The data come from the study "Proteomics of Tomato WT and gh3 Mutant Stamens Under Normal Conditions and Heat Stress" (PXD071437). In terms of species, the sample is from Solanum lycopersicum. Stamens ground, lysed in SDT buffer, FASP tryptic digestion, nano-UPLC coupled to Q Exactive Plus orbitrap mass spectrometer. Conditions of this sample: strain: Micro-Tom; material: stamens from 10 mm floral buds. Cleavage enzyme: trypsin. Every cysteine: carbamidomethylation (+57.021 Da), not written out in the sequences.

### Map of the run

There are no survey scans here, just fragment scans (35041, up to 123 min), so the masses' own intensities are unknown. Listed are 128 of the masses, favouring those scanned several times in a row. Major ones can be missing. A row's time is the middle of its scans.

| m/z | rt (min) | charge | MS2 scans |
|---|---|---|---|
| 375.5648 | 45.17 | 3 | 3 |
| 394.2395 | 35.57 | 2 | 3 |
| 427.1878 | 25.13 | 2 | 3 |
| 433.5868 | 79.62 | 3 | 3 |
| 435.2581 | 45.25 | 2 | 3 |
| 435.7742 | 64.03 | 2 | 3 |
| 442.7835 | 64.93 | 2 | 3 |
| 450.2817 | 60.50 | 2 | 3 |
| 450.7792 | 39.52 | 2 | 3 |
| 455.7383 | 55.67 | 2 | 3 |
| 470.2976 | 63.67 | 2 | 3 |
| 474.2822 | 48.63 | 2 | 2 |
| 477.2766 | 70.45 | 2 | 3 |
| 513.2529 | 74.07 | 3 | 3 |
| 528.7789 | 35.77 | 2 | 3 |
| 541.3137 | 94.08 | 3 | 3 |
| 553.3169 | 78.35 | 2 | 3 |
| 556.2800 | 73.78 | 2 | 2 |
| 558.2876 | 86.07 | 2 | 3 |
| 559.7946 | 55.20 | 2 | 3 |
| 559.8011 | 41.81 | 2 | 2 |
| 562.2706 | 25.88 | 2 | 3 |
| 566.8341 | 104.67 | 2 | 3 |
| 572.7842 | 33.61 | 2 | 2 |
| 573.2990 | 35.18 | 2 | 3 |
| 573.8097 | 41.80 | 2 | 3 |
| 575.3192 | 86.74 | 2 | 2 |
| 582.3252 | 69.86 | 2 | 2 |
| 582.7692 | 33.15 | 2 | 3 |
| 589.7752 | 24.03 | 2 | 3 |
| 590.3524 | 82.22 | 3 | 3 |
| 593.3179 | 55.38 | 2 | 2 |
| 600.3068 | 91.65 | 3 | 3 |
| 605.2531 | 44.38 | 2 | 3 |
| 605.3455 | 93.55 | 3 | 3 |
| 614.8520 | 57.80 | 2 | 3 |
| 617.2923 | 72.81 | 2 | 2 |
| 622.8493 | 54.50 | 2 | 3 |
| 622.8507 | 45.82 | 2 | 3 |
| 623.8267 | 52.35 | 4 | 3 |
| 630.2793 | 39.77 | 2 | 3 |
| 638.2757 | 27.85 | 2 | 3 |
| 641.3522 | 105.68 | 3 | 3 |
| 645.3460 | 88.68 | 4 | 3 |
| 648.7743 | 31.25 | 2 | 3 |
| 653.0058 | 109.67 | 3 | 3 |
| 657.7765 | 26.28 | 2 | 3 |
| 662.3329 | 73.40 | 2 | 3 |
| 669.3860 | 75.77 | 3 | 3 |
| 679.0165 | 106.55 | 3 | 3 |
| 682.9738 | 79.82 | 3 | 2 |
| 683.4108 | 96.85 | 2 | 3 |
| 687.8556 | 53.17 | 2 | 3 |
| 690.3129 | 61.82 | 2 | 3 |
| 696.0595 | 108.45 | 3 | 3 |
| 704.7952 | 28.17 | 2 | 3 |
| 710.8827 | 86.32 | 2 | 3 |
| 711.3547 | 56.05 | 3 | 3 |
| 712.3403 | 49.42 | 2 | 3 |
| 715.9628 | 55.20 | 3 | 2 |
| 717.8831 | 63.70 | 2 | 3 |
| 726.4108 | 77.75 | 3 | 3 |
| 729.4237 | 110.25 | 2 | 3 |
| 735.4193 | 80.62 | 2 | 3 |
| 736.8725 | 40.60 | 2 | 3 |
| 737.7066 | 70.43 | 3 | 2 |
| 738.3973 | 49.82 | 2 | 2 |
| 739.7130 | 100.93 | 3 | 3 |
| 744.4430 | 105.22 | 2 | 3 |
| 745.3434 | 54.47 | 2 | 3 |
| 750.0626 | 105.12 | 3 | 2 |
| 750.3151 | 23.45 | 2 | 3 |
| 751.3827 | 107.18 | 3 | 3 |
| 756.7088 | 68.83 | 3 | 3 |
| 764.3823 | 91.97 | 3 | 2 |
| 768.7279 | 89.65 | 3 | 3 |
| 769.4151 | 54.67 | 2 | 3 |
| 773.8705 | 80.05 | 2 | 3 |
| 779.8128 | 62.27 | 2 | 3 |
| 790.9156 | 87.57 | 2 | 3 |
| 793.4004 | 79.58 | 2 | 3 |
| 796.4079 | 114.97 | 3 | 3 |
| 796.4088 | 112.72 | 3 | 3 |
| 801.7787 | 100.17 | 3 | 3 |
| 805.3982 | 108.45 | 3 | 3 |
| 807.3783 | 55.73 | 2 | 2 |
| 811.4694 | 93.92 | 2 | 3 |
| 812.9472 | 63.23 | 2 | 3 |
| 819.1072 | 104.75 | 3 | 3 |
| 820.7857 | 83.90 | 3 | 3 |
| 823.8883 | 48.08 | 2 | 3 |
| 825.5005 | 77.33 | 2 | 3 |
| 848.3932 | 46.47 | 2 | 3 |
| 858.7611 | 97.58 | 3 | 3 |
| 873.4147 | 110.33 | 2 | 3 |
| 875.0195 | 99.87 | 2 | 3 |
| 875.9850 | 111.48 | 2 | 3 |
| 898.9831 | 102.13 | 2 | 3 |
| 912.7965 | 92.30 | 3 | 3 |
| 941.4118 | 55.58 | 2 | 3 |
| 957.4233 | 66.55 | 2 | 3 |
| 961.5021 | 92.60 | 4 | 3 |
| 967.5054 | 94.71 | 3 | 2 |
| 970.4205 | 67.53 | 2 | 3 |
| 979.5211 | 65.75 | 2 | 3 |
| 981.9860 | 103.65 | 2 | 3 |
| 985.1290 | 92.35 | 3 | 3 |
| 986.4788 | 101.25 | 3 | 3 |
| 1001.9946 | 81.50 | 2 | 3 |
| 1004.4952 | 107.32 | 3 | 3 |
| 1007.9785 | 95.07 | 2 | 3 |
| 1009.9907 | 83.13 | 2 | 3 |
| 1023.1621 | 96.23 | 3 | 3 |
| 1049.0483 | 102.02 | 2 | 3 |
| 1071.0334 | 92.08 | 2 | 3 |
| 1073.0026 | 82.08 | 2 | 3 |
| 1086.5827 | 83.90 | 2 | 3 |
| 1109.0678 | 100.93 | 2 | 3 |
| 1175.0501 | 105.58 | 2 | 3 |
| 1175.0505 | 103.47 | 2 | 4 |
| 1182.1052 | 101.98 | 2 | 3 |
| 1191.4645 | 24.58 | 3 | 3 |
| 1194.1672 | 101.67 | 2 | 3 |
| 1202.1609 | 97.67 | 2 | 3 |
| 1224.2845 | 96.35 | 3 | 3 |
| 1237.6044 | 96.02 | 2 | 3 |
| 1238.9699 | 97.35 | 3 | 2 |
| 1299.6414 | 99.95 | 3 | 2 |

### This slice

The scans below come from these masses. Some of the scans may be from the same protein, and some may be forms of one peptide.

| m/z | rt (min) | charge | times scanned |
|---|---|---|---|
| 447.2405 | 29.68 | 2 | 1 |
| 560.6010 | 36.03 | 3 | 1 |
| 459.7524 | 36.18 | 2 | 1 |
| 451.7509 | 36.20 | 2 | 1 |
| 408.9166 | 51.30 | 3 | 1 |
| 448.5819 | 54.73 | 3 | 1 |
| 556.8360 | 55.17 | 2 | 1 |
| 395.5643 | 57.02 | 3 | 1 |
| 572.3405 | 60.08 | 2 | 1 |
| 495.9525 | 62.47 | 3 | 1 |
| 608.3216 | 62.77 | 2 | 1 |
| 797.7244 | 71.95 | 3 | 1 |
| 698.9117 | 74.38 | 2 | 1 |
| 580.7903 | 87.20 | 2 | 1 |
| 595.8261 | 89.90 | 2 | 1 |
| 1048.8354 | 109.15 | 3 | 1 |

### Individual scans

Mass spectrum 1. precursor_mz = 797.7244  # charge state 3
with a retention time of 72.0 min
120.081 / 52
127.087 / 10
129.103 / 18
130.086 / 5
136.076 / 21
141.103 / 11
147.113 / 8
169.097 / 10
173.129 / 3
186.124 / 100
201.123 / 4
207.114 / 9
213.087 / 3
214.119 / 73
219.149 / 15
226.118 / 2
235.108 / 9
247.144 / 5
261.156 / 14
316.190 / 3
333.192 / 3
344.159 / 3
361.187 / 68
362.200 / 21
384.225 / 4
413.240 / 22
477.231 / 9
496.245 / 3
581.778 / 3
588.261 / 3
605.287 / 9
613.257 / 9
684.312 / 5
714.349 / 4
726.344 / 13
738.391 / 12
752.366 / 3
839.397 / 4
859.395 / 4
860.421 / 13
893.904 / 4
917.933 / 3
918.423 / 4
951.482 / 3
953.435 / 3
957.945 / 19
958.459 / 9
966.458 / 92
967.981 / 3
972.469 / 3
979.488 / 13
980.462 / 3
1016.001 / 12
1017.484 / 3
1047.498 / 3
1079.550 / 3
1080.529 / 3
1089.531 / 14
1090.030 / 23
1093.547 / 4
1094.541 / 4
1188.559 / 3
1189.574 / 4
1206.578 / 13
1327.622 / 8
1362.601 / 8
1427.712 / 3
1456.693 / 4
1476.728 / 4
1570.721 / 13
Possible peptides:
#1 NVFVPDEDRLPGVNSFQDTNK - 99%
Peaks accounted for:
147.113 → y1
261.156 → y2
362.200 → y3
477.231 → y4
605.287 → y5
752.366 → y6
839.397 → y7
953.435 → y8
1206.578 → y11
738.391 → y13^2+
860.421 → y15^2+
917.933 → y16^2+
966.458 → y17^2+
1016.001 → y18^2+
1089.531 → y19^2+
214.119 → b2
361.187 → b3
129.103 → y1-H2O
130.086 → y1-NH3
588.261 → y5-NH3
1188.559 → y11-H2O
957.945 → y17-NH3^2+
1080.529 → y19-H2O^2+
344.159 → b3-NH3
186.124 → a2
333.192 → a3
207.114 → internal SF-CO
213.087 → internal PD
219.149 → internal VF-CO
235.108 → internal SF
247.144 → internal VF
613.257 → internal PDEDR
726.344 → internal PDEDRL
120.081 → immonium F
1090.030 → y19^2+ isotope

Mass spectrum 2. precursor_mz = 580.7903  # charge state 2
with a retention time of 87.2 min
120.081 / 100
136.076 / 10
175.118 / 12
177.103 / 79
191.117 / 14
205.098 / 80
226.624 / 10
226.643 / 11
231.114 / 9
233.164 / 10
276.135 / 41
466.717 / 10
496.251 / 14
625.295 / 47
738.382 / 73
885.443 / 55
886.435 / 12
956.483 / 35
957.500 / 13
Possible peptides:
#1 GFAFLEFSSR - 99%
Peaks accounted for:
175.118 → y1
496.251 → y4
625.295 → y5
738.382 → y6
885.443 → y7
956.483 → y8
205.098 → b2
276.135 → b3
177.103 → a2
120.081 → immonium F

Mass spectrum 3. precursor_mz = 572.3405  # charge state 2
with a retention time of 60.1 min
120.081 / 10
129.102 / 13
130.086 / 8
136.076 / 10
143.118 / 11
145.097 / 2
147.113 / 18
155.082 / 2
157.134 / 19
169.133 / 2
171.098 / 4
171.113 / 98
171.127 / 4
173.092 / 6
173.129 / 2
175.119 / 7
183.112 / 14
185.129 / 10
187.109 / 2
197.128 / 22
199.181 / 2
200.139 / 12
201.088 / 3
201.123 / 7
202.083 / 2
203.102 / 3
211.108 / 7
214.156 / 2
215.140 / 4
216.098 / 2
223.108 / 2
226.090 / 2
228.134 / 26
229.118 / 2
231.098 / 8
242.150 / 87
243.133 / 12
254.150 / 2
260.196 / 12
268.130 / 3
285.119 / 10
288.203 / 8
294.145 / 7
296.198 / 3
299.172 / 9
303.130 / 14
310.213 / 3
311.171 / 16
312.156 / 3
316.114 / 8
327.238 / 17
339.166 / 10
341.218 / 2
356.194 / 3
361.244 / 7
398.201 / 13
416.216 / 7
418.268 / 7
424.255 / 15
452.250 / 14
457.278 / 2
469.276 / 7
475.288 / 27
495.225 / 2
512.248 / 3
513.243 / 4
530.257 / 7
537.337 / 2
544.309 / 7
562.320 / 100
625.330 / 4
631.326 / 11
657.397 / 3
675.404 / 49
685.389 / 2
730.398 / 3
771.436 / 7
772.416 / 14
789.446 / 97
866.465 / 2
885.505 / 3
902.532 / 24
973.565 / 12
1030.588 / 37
Possible peptides:
#1 LGALNISGGTIK - 99%
Peaks accounted for:
147.113 → y1
260.196 → y2
361.244 → y3
418.268 → y4
475.288 → y5
562.320 → y6
675.404 → y7
789.446 → y8
902.532 → y9
973.565 → y10
1030.588 → y11
171.113 → b2
242.150 → b3
469.276 → b5
129.102 → y1-H2O
130.086 → y1-NH3
457.278 → y5-H2O
544.309 → y6-H2O
657.397 → y7-H2O
771.436 → y8-H2O
772.416 → y8-NH3
885.505 → y9-NH3
452.250 → b5-NH3
866.465 → b10-H2O
143.118 → a2
214.156 → a3
157.134 → internal AL-CO
173.129 → internal IS-CO
183.112 → internal IS-H2O
185.129 → internal AL
197.128 → internal TI-H2O
200.139 → internal LN-CO
201.123 → internal IS
202.083 → internal SGG
215.140 → internal TI
216.098 → internal GGT
228.134 → internal LN
299.172 → internal ALN
303.130 → internal SGGT
341.218 → internal LNI
356.194 → internal GALN

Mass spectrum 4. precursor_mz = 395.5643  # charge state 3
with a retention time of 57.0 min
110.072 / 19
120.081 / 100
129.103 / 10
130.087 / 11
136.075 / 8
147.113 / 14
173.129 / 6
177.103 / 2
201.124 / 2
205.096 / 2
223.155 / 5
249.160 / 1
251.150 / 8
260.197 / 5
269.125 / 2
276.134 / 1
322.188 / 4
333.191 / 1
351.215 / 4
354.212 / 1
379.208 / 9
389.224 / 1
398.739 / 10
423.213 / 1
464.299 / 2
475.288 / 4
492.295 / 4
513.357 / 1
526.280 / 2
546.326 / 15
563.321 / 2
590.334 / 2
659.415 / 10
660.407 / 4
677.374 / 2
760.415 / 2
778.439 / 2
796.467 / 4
Possible peptides:
#1 FGALHIAGGTIK - 99%
Peaks accounted for:
147.113 → y1
260.197 → y2
475.288 → y5
546.326 → y6
659.415 → y7
796.467 → y8
398.739 → y8^2+
205.096 → b2
276.134 → b3
389.224 → b4
526.280 → b5
129.103 → y1-H2O
130.087 → y1-NH3
201.124 → y4-NH3^2+
177.103 → a2
223.155 → internal LH-CO
251.150 → internal LH
322.188 → internal ALH
379.208 → internal GALH
110.072 → immonium H
120.081 → immonium F

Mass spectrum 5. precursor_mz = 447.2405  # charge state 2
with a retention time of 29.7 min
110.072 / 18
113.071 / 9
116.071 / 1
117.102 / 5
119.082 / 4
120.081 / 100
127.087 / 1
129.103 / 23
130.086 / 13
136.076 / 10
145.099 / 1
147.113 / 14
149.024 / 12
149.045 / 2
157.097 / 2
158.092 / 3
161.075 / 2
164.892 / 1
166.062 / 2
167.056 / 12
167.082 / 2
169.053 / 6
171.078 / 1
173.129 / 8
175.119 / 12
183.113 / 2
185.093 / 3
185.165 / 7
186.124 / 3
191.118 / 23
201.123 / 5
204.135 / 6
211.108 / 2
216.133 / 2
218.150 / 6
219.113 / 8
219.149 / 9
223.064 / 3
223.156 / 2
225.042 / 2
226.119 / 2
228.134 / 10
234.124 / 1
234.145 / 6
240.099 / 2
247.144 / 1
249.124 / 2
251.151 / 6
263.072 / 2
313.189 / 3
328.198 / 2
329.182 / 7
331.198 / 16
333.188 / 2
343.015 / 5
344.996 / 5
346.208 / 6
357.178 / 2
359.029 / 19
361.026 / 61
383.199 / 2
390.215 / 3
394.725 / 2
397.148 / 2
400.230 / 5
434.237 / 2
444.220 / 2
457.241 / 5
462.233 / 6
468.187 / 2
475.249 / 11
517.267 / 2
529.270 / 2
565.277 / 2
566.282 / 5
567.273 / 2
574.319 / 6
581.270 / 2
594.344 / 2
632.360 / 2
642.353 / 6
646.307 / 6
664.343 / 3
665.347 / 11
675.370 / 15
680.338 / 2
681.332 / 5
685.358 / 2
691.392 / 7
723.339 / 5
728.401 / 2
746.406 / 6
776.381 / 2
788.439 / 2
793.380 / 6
Possible peptides:
#1 FATVEQAK - 99%
Peaks accounted for:
147.113 → y1
218.150 → y2
346.208 → y3
475.249 → y4
574.319 → y5
675.370 → y6
746.406 → y7
219.113 → b2
129.103 → y1-H2O
130.086 → y1-NH3
201.123 → y2-NH3
328.198 → y3-H2O
329.182 → y3-NH3
457.241 → y4-H2O
728.401 → y7-H2O
191.118 → a2
357.178 → internal VEQ
120.081 → immonium F

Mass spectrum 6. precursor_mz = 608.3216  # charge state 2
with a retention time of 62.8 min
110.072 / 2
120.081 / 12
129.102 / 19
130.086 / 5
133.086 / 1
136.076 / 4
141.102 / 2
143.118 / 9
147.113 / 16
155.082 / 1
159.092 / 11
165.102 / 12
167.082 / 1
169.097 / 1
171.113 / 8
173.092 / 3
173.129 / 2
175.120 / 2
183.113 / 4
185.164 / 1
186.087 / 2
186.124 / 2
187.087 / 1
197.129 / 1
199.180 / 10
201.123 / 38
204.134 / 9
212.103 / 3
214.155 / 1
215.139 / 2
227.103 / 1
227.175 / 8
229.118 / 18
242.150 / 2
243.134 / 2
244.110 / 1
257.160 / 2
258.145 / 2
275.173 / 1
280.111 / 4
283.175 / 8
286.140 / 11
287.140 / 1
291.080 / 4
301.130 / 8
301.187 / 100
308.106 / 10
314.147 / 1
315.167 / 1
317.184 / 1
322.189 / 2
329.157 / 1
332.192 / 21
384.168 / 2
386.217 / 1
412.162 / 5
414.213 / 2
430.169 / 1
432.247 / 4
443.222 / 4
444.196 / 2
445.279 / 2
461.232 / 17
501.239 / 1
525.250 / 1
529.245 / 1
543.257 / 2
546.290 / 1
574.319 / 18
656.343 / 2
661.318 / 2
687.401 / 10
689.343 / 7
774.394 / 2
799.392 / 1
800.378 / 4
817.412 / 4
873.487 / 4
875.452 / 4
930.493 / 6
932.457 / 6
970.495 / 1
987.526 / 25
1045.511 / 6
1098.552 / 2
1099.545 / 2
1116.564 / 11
Possible peptides:
#1 VEGGWILEGQK - 99%
Peaks accounted for:
147.113 → y1
275.173 → y2
332.192 → y3
461.232 → y4
574.319 → y5
687.401 → y6
873.487 → y7
930.493 → y8
987.526 → y9
1116.564 → y10
229.118 → b2
286.140 → b3
529.245 → b5
129.102 → y1-H2O
130.086 → y1-NH3
257.160 → y2-H2O
315.167 → y3-NH3
443.222 → y4-H2O
970.495 → y9-NH3
1098.552 → y10-H2O
1099.545 → y10-NH3
201.123 → a2
258.145 → a3
186.087 → internal GQ
199.180 → internal IL-CO
215.139 → internal LE-CO
227.175 → internal IL
243.134 → internal LE
244.110 → internal GW
301.130 → internal GGW
414.213 → internal GGWI
430.169 → internal EGGW
159.092 → immonium W

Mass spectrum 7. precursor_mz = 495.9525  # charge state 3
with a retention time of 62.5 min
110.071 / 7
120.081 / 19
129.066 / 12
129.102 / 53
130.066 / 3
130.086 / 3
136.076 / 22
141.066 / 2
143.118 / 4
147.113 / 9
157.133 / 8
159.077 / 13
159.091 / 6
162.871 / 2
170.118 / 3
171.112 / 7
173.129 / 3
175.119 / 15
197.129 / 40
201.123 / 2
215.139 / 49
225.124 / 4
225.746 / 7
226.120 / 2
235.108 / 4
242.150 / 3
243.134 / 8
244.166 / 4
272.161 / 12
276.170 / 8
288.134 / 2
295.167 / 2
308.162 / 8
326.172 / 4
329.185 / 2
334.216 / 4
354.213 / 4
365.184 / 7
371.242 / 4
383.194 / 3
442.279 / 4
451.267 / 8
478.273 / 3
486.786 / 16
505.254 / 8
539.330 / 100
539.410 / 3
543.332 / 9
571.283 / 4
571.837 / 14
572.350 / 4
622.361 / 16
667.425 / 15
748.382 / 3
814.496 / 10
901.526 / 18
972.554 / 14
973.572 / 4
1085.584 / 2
Possible peptides:
#1 EITGLASFKPAPVR - 99%
Peaks accounted for:
175.119 → y1
371.242 → y3
442.279 → y4
539.330 → y5
667.425 → y6
334.216 → y6^2+
814.496 → y7
901.526 → y8
451.267 → y8^2+
972.554 → y9
486.786 → y9^2+
543.332 → y10^2+
571.837 → y11^2+
622.361 → y12^2+
243.134 → b2
354.213 → y3-NH3
478.273 → y9-NH3^2+
225.124 → b2-H2O
326.172 → b3-H2O
383.194 → b4-H2O
215.139 → a2
141.066 → internal TG-H2O
143.118 → internal GL-CO
159.077 → internal TG
171.112 → internal GL
197.129 → internal PV
235.108 → internal SF
242.150 → internal GLA
272.161 → internal ITG
276.170 → internal FK
329.185 → internal GLAS
120.081 → immonium F

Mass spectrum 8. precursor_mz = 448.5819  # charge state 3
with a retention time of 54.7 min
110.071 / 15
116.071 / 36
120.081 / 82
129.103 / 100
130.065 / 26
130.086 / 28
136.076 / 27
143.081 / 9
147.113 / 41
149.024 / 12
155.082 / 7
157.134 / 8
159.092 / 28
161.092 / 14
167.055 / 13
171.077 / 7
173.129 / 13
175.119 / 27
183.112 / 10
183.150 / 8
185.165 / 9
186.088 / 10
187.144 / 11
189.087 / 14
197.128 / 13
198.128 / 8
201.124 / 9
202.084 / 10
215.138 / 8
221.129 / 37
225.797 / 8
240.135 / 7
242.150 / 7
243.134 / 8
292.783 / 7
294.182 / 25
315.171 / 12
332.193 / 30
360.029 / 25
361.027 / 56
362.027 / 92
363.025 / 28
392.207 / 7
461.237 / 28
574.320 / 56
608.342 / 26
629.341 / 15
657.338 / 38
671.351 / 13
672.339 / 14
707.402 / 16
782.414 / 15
Against scan 6, this peptide measures about 128.10 Da heavier. Recurring here: that scan's y1, y3, y4 and y5. Moved by the same mass: that scan's b5 to 657.338 (b6 here).
Possible peptides:
#1 KVEGGWILEGQK - 90%
Peaks accounted for:
147.113 → y1
332.193 → y3
461.237 → y4
574.320 → y5
657.338 → b6
129.103 → y1-H2O
130.086 → y1-NH3
315.171 → y3-NH3
629.341 → a6
159.092 → immonium W

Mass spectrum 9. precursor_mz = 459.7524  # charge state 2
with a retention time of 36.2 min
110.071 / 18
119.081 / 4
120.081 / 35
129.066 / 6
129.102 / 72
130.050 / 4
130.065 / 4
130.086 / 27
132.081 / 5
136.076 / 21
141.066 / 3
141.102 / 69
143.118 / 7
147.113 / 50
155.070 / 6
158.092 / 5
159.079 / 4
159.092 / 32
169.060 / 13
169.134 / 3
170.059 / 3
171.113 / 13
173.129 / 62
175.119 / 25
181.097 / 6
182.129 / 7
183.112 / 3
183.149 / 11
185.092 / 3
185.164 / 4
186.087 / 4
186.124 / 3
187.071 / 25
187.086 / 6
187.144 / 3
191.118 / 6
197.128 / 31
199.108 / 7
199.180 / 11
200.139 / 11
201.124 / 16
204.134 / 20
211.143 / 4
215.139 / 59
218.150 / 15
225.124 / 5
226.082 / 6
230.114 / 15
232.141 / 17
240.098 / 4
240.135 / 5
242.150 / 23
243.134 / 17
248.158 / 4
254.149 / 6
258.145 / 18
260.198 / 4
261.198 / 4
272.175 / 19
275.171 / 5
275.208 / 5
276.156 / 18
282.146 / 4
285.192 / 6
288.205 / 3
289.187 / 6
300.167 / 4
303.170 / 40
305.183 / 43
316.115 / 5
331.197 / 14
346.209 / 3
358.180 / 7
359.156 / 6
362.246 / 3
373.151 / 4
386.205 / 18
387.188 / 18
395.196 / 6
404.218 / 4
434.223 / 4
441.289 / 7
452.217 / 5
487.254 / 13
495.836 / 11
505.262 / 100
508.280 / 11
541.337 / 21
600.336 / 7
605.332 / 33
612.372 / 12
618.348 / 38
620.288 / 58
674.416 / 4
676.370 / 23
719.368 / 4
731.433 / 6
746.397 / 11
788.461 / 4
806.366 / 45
Possible peptides:
#1 EIAPIM[+15.9949]TK - 90%
#2 EGLLTQEK as its M+1 isotope - 5%
The evidence is split between these peptides.
Peaks accounted for (best match):
147.113 → y1
248.158 → y2
395.196 → y3
508.280 → y4
605.332 → y5
303.170 → y5^2+
676.370 → y6
243.134 → b2
129.102 → y1-H2O
130.086 → y1-NH3
331.197 → y3-CH4SO
541.337 → y5-CH4SO
612.372 → y6-CH4SO
225.124 → b2-H2O
215.139 → a2
Looks chimeric with: IWDAETGK/2 at m/z 460.23, with y2 204.134, y3 305.183, y4 434.223, y5 505.262, y6 620.288, y7 806.366

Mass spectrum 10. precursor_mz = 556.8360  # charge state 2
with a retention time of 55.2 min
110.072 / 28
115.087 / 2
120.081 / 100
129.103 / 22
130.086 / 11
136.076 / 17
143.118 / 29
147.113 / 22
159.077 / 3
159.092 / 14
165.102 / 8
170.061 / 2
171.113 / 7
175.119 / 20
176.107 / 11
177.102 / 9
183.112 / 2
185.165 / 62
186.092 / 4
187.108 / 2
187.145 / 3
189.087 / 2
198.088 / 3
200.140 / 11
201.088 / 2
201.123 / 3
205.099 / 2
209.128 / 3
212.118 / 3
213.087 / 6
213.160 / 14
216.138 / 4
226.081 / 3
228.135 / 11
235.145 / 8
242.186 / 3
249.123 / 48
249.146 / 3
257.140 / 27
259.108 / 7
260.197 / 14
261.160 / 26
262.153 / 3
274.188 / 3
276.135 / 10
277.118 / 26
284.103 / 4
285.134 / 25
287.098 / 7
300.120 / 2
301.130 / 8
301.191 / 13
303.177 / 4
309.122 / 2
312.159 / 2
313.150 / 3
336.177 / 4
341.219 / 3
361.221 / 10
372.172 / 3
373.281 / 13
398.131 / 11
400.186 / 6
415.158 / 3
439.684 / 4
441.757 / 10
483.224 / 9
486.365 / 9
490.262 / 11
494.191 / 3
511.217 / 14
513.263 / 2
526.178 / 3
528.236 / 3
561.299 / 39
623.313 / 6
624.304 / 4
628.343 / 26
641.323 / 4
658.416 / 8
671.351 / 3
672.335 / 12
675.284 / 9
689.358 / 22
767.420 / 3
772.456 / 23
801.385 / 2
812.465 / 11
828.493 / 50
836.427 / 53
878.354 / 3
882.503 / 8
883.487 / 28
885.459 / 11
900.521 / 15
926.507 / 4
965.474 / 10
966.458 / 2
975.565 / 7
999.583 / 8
Possible peptides:
#1 IVQNGDILLK - 99%
Peaks accounted for:
147.113 → y1
260.197 → y2
373.281 → y3
486.365 → y4
658.416 → y6
772.456 → y7
900.521 → y8
999.583 → y9
213.160 → b2
341.219 → b3
129.103 → y1-H2O
130.086 → y1-NH3
242.186 → y2-H2O
882.503 → y8-H2O
883.487 → y8-NH3
441.757 → y8-H2O^2+
185.165 → a2
287.098 → internal NGD
415.158 → internal QNGD
Looks chimeric with: FEFQAEVSR/2 at m/z 556.77, with y1 175.119, y2 262.153, b2 277.118, y3 361.221, y4 490.262, y5 561.299, y6 689.358, y7 836.427, y8 965.474

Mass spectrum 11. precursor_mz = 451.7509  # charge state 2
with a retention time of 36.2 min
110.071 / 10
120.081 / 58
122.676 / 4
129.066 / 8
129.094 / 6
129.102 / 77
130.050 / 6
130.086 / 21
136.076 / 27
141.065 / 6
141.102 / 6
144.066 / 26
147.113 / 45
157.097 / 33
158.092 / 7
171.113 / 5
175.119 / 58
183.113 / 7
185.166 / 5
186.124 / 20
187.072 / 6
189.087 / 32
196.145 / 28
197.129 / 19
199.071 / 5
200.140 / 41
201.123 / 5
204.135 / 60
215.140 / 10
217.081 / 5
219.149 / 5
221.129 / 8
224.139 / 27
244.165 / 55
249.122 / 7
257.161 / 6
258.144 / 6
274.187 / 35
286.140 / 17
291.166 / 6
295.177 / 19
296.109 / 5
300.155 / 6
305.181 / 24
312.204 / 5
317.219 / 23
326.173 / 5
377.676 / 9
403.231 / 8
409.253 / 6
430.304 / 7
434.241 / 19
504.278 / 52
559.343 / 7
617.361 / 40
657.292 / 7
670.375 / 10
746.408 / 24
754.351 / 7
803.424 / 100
Possible peptides:
#1 VGEITEVR - 99%
Peaks accounted for:
175.119 → y1
274.187 → y2
403.231 → y3
504.278 → y4
617.361 → y5
746.408 → y6
803.424 → y7
157.097 → b2
286.140 → b3
158.092 → y1-NH3
257.161 → y2-NH3
129.102 → a2
258.144 → a3
300.155 → internal GEI

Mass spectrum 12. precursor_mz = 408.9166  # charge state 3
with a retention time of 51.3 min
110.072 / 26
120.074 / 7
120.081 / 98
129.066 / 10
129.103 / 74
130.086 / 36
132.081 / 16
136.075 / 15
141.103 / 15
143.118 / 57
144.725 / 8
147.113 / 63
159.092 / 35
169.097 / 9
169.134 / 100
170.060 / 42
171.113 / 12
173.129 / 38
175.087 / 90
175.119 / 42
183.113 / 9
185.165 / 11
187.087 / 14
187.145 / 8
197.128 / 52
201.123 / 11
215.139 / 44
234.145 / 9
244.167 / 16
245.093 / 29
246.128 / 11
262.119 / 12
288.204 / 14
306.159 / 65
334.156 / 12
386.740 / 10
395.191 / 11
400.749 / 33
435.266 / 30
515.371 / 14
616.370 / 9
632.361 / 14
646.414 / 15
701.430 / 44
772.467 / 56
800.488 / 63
Possible peptides:
#1 EILPAGEVIKR - 75%
#2 another sequence or form - 25%
Peaks accounted for:
175.119 → y1
515.371 → y4
701.430 → y6
772.467 → y7
386.740 → y7^2+
435.266 → y8^2+
215.139 → a2

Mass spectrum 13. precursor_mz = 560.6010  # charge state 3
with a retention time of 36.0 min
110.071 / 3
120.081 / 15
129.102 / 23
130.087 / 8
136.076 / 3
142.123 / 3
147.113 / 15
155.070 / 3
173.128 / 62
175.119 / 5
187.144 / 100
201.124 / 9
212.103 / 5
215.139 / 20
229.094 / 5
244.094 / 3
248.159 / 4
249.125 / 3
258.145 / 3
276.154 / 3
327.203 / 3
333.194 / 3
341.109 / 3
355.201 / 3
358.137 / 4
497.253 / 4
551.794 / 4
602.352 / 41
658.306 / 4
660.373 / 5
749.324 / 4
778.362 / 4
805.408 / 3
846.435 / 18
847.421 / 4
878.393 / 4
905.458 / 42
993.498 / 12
Possible peptides:
#1 SINNEEFGEGDNKVK - 90%
Peaks accounted for:
147.113 → y1
660.373 → y6
846.435 → y8
993.498 → y9
497.253 → y9^2+
201.124 → b2
129.102 → y1-H2O
130.087 → y1-NH3
173.128 → a2
244.094 → internal GEG
358.137 → internal NNE
120.081 → immonium F

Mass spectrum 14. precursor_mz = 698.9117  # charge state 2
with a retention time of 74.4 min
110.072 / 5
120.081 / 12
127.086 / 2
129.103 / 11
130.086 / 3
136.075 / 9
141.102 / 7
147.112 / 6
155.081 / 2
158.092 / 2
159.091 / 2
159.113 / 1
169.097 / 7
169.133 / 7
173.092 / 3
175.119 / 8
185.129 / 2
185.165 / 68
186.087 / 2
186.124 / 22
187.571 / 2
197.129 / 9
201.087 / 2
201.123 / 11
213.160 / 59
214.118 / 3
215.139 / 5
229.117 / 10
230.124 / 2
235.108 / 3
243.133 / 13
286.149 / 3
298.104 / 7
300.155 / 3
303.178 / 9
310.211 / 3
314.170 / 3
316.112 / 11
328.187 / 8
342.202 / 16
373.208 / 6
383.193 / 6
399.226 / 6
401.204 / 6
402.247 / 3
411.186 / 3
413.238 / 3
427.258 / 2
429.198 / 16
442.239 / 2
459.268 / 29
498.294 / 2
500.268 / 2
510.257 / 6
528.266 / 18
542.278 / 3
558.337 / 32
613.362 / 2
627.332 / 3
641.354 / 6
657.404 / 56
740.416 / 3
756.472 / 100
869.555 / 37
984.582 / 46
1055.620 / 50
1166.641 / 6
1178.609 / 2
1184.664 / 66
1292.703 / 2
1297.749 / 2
Possible peptides:
#1 VLEADIVVVGVGAR - 90%
Peaks accounted for:
175.119 → y1
303.178 → y3
402.247 → y4
459.268 → y5
558.337 → y6
657.404 → y7
756.472 → y8
869.555 → y9
984.582 → y10
1055.620 → y11
1184.664 → y12
1297.749 → y13
213.160 → b2
342.202 → b3
413.238 → b4
528.266 → b5
641.354 → b6
740.416 → b7
158.092 → y1-NH3
286.149 → y3-NH3
442.239 → y5-NH3
510.257 → b5-H2O
185.165 → a2
500.268 → a5
173.092 → internal EA-CO
201.087 → internal EA
201.123 → internal DI-CO
214.118 → internal GVG
215.139 → internal LE-CO
229.117 → internal DI
243.133 → internal LE
298.104 → internal EAD-H2O
300.155 → internal ADI
314.170 → internal LEA
316.112 → internal EAD
328.187 → internal DIV
399.226 → internal ADIV
427.258 → internal DIVV
429.198 → internal LEAD

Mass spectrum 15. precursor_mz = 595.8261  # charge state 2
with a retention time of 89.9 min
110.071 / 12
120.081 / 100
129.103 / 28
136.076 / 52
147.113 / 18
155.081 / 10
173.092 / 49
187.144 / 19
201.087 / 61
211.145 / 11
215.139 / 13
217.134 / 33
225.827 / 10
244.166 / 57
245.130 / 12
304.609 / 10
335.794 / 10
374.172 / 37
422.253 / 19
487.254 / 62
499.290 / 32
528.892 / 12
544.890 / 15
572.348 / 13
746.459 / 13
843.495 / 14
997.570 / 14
Possible peptides:
#1 AEFPFEIIPK - 99%
Peaks accounted for:
147.113 → y1
244.166 → y2
843.495 → y7
422.253 → y7^2+
201.087 → b2
129.103 → y1-H2O
173.092 → a2
211.145 → internal IP
217.134 → internal FP-CO
245.130 → internal FP
374.172 → internal EFP
487.254 → internal PFEI
120.081 → immonium F

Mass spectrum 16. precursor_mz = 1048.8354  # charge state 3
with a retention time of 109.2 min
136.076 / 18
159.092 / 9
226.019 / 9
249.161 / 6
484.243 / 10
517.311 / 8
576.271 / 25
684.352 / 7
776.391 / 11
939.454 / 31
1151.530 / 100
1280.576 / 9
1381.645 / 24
Possible peptides:
#1 YLPSLADLSSISCWGLTEPDYGSDASALR - 60%
#2 another sequence or form - 40%
Peaks accounted for:
517.311 → y5
776.391 → y8
939.454 → y9
1151.530 → y11
576.271 → y11^2+
1280.576 → y12
249.161 → a2
484.243 → internal PSLAD
136.076 → immonium Y
159.092 → immonium W

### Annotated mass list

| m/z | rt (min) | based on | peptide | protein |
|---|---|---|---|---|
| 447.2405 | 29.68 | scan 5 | FATVEQAK | RRM domain-containing protein (A0A3Q7IIC3) |
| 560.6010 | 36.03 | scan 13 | SINNEEFGEGDNKVK | RRM domain-containing protein (A0A3Q7IIC3) |
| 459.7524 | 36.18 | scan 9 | EIAPIM[+15.9949]TK | lysine--tRNA ligase (A0A3Q7JE58) |
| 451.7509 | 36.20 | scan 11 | VGEITEVR | RRM domain-containing protein (A0A3Q7IIC3) |
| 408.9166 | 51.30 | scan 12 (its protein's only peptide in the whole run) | EILPAGEVIKR (uncertain) | Phospho-2-dehydro-3-deoxyheptonate aldolase (A0A3Q7FB83), if the peptide is right (rests on one peptide) |
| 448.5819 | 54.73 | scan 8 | KVEGGWILEGQK | lysine--tRNA ligase (A0A3Q7JE58) |
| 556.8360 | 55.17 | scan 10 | IVQNGDILLK | a variant or close relative of lysine--tRNA ligase (A0A3Q7JE58) |
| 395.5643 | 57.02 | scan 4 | FGALHIAGGTIK | a variant or close relative of lysine--tRNA ligase (A0A3Q7JE58) |
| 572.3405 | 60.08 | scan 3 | LGALNISGGTIK | lysine--tRNA ligase (A0A3Q7JE58) |
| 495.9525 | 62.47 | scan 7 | EITGLASFKPAPVR | a variant or close relative of lysine--tRNA ligase (A0A3Q7JE58) |
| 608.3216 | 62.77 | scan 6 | VEGGWILEGQK | lysine--tRNA ligase (A0A3Q7JE58) |
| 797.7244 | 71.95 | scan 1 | NVFVPDEDRLPGVNSFQDTNK | a variant or close relative of lysine--tRNA ligase (A0A3Q7JE58) |
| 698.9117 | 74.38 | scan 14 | VLEADIVVVGVGAR | - |
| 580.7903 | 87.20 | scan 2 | GFAFLEFSSR | RRM domain-containing protein (A0A3Q7IIC3) |
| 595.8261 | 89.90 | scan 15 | AEFPFEIIPK | a variant or close relative of lysine--tRNA ligase (A0A3Q7JE58) |
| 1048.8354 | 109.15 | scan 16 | YLPSLADLSSISCWGLTEPDYGSDASALR (uncertain) | lysine--tRNA ligase (A0A3Q7JE58), if the peptide is right |

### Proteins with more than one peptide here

- Scans 1, 3, 4, 6, 7, 8, 9, 10 and 15: 9 peptides of lysine--tRNA ligase (A0A3Q7JE58) or of its close relatives. Scan 16 may belong here too.
- Scans 2, 5, 11 and 13: 4 peptides of RRM domain-containing protein (A0A3Q7IIC3). These scans cover residues 225-232, 250-257, 327-336 and 439-453 of its 762 residues.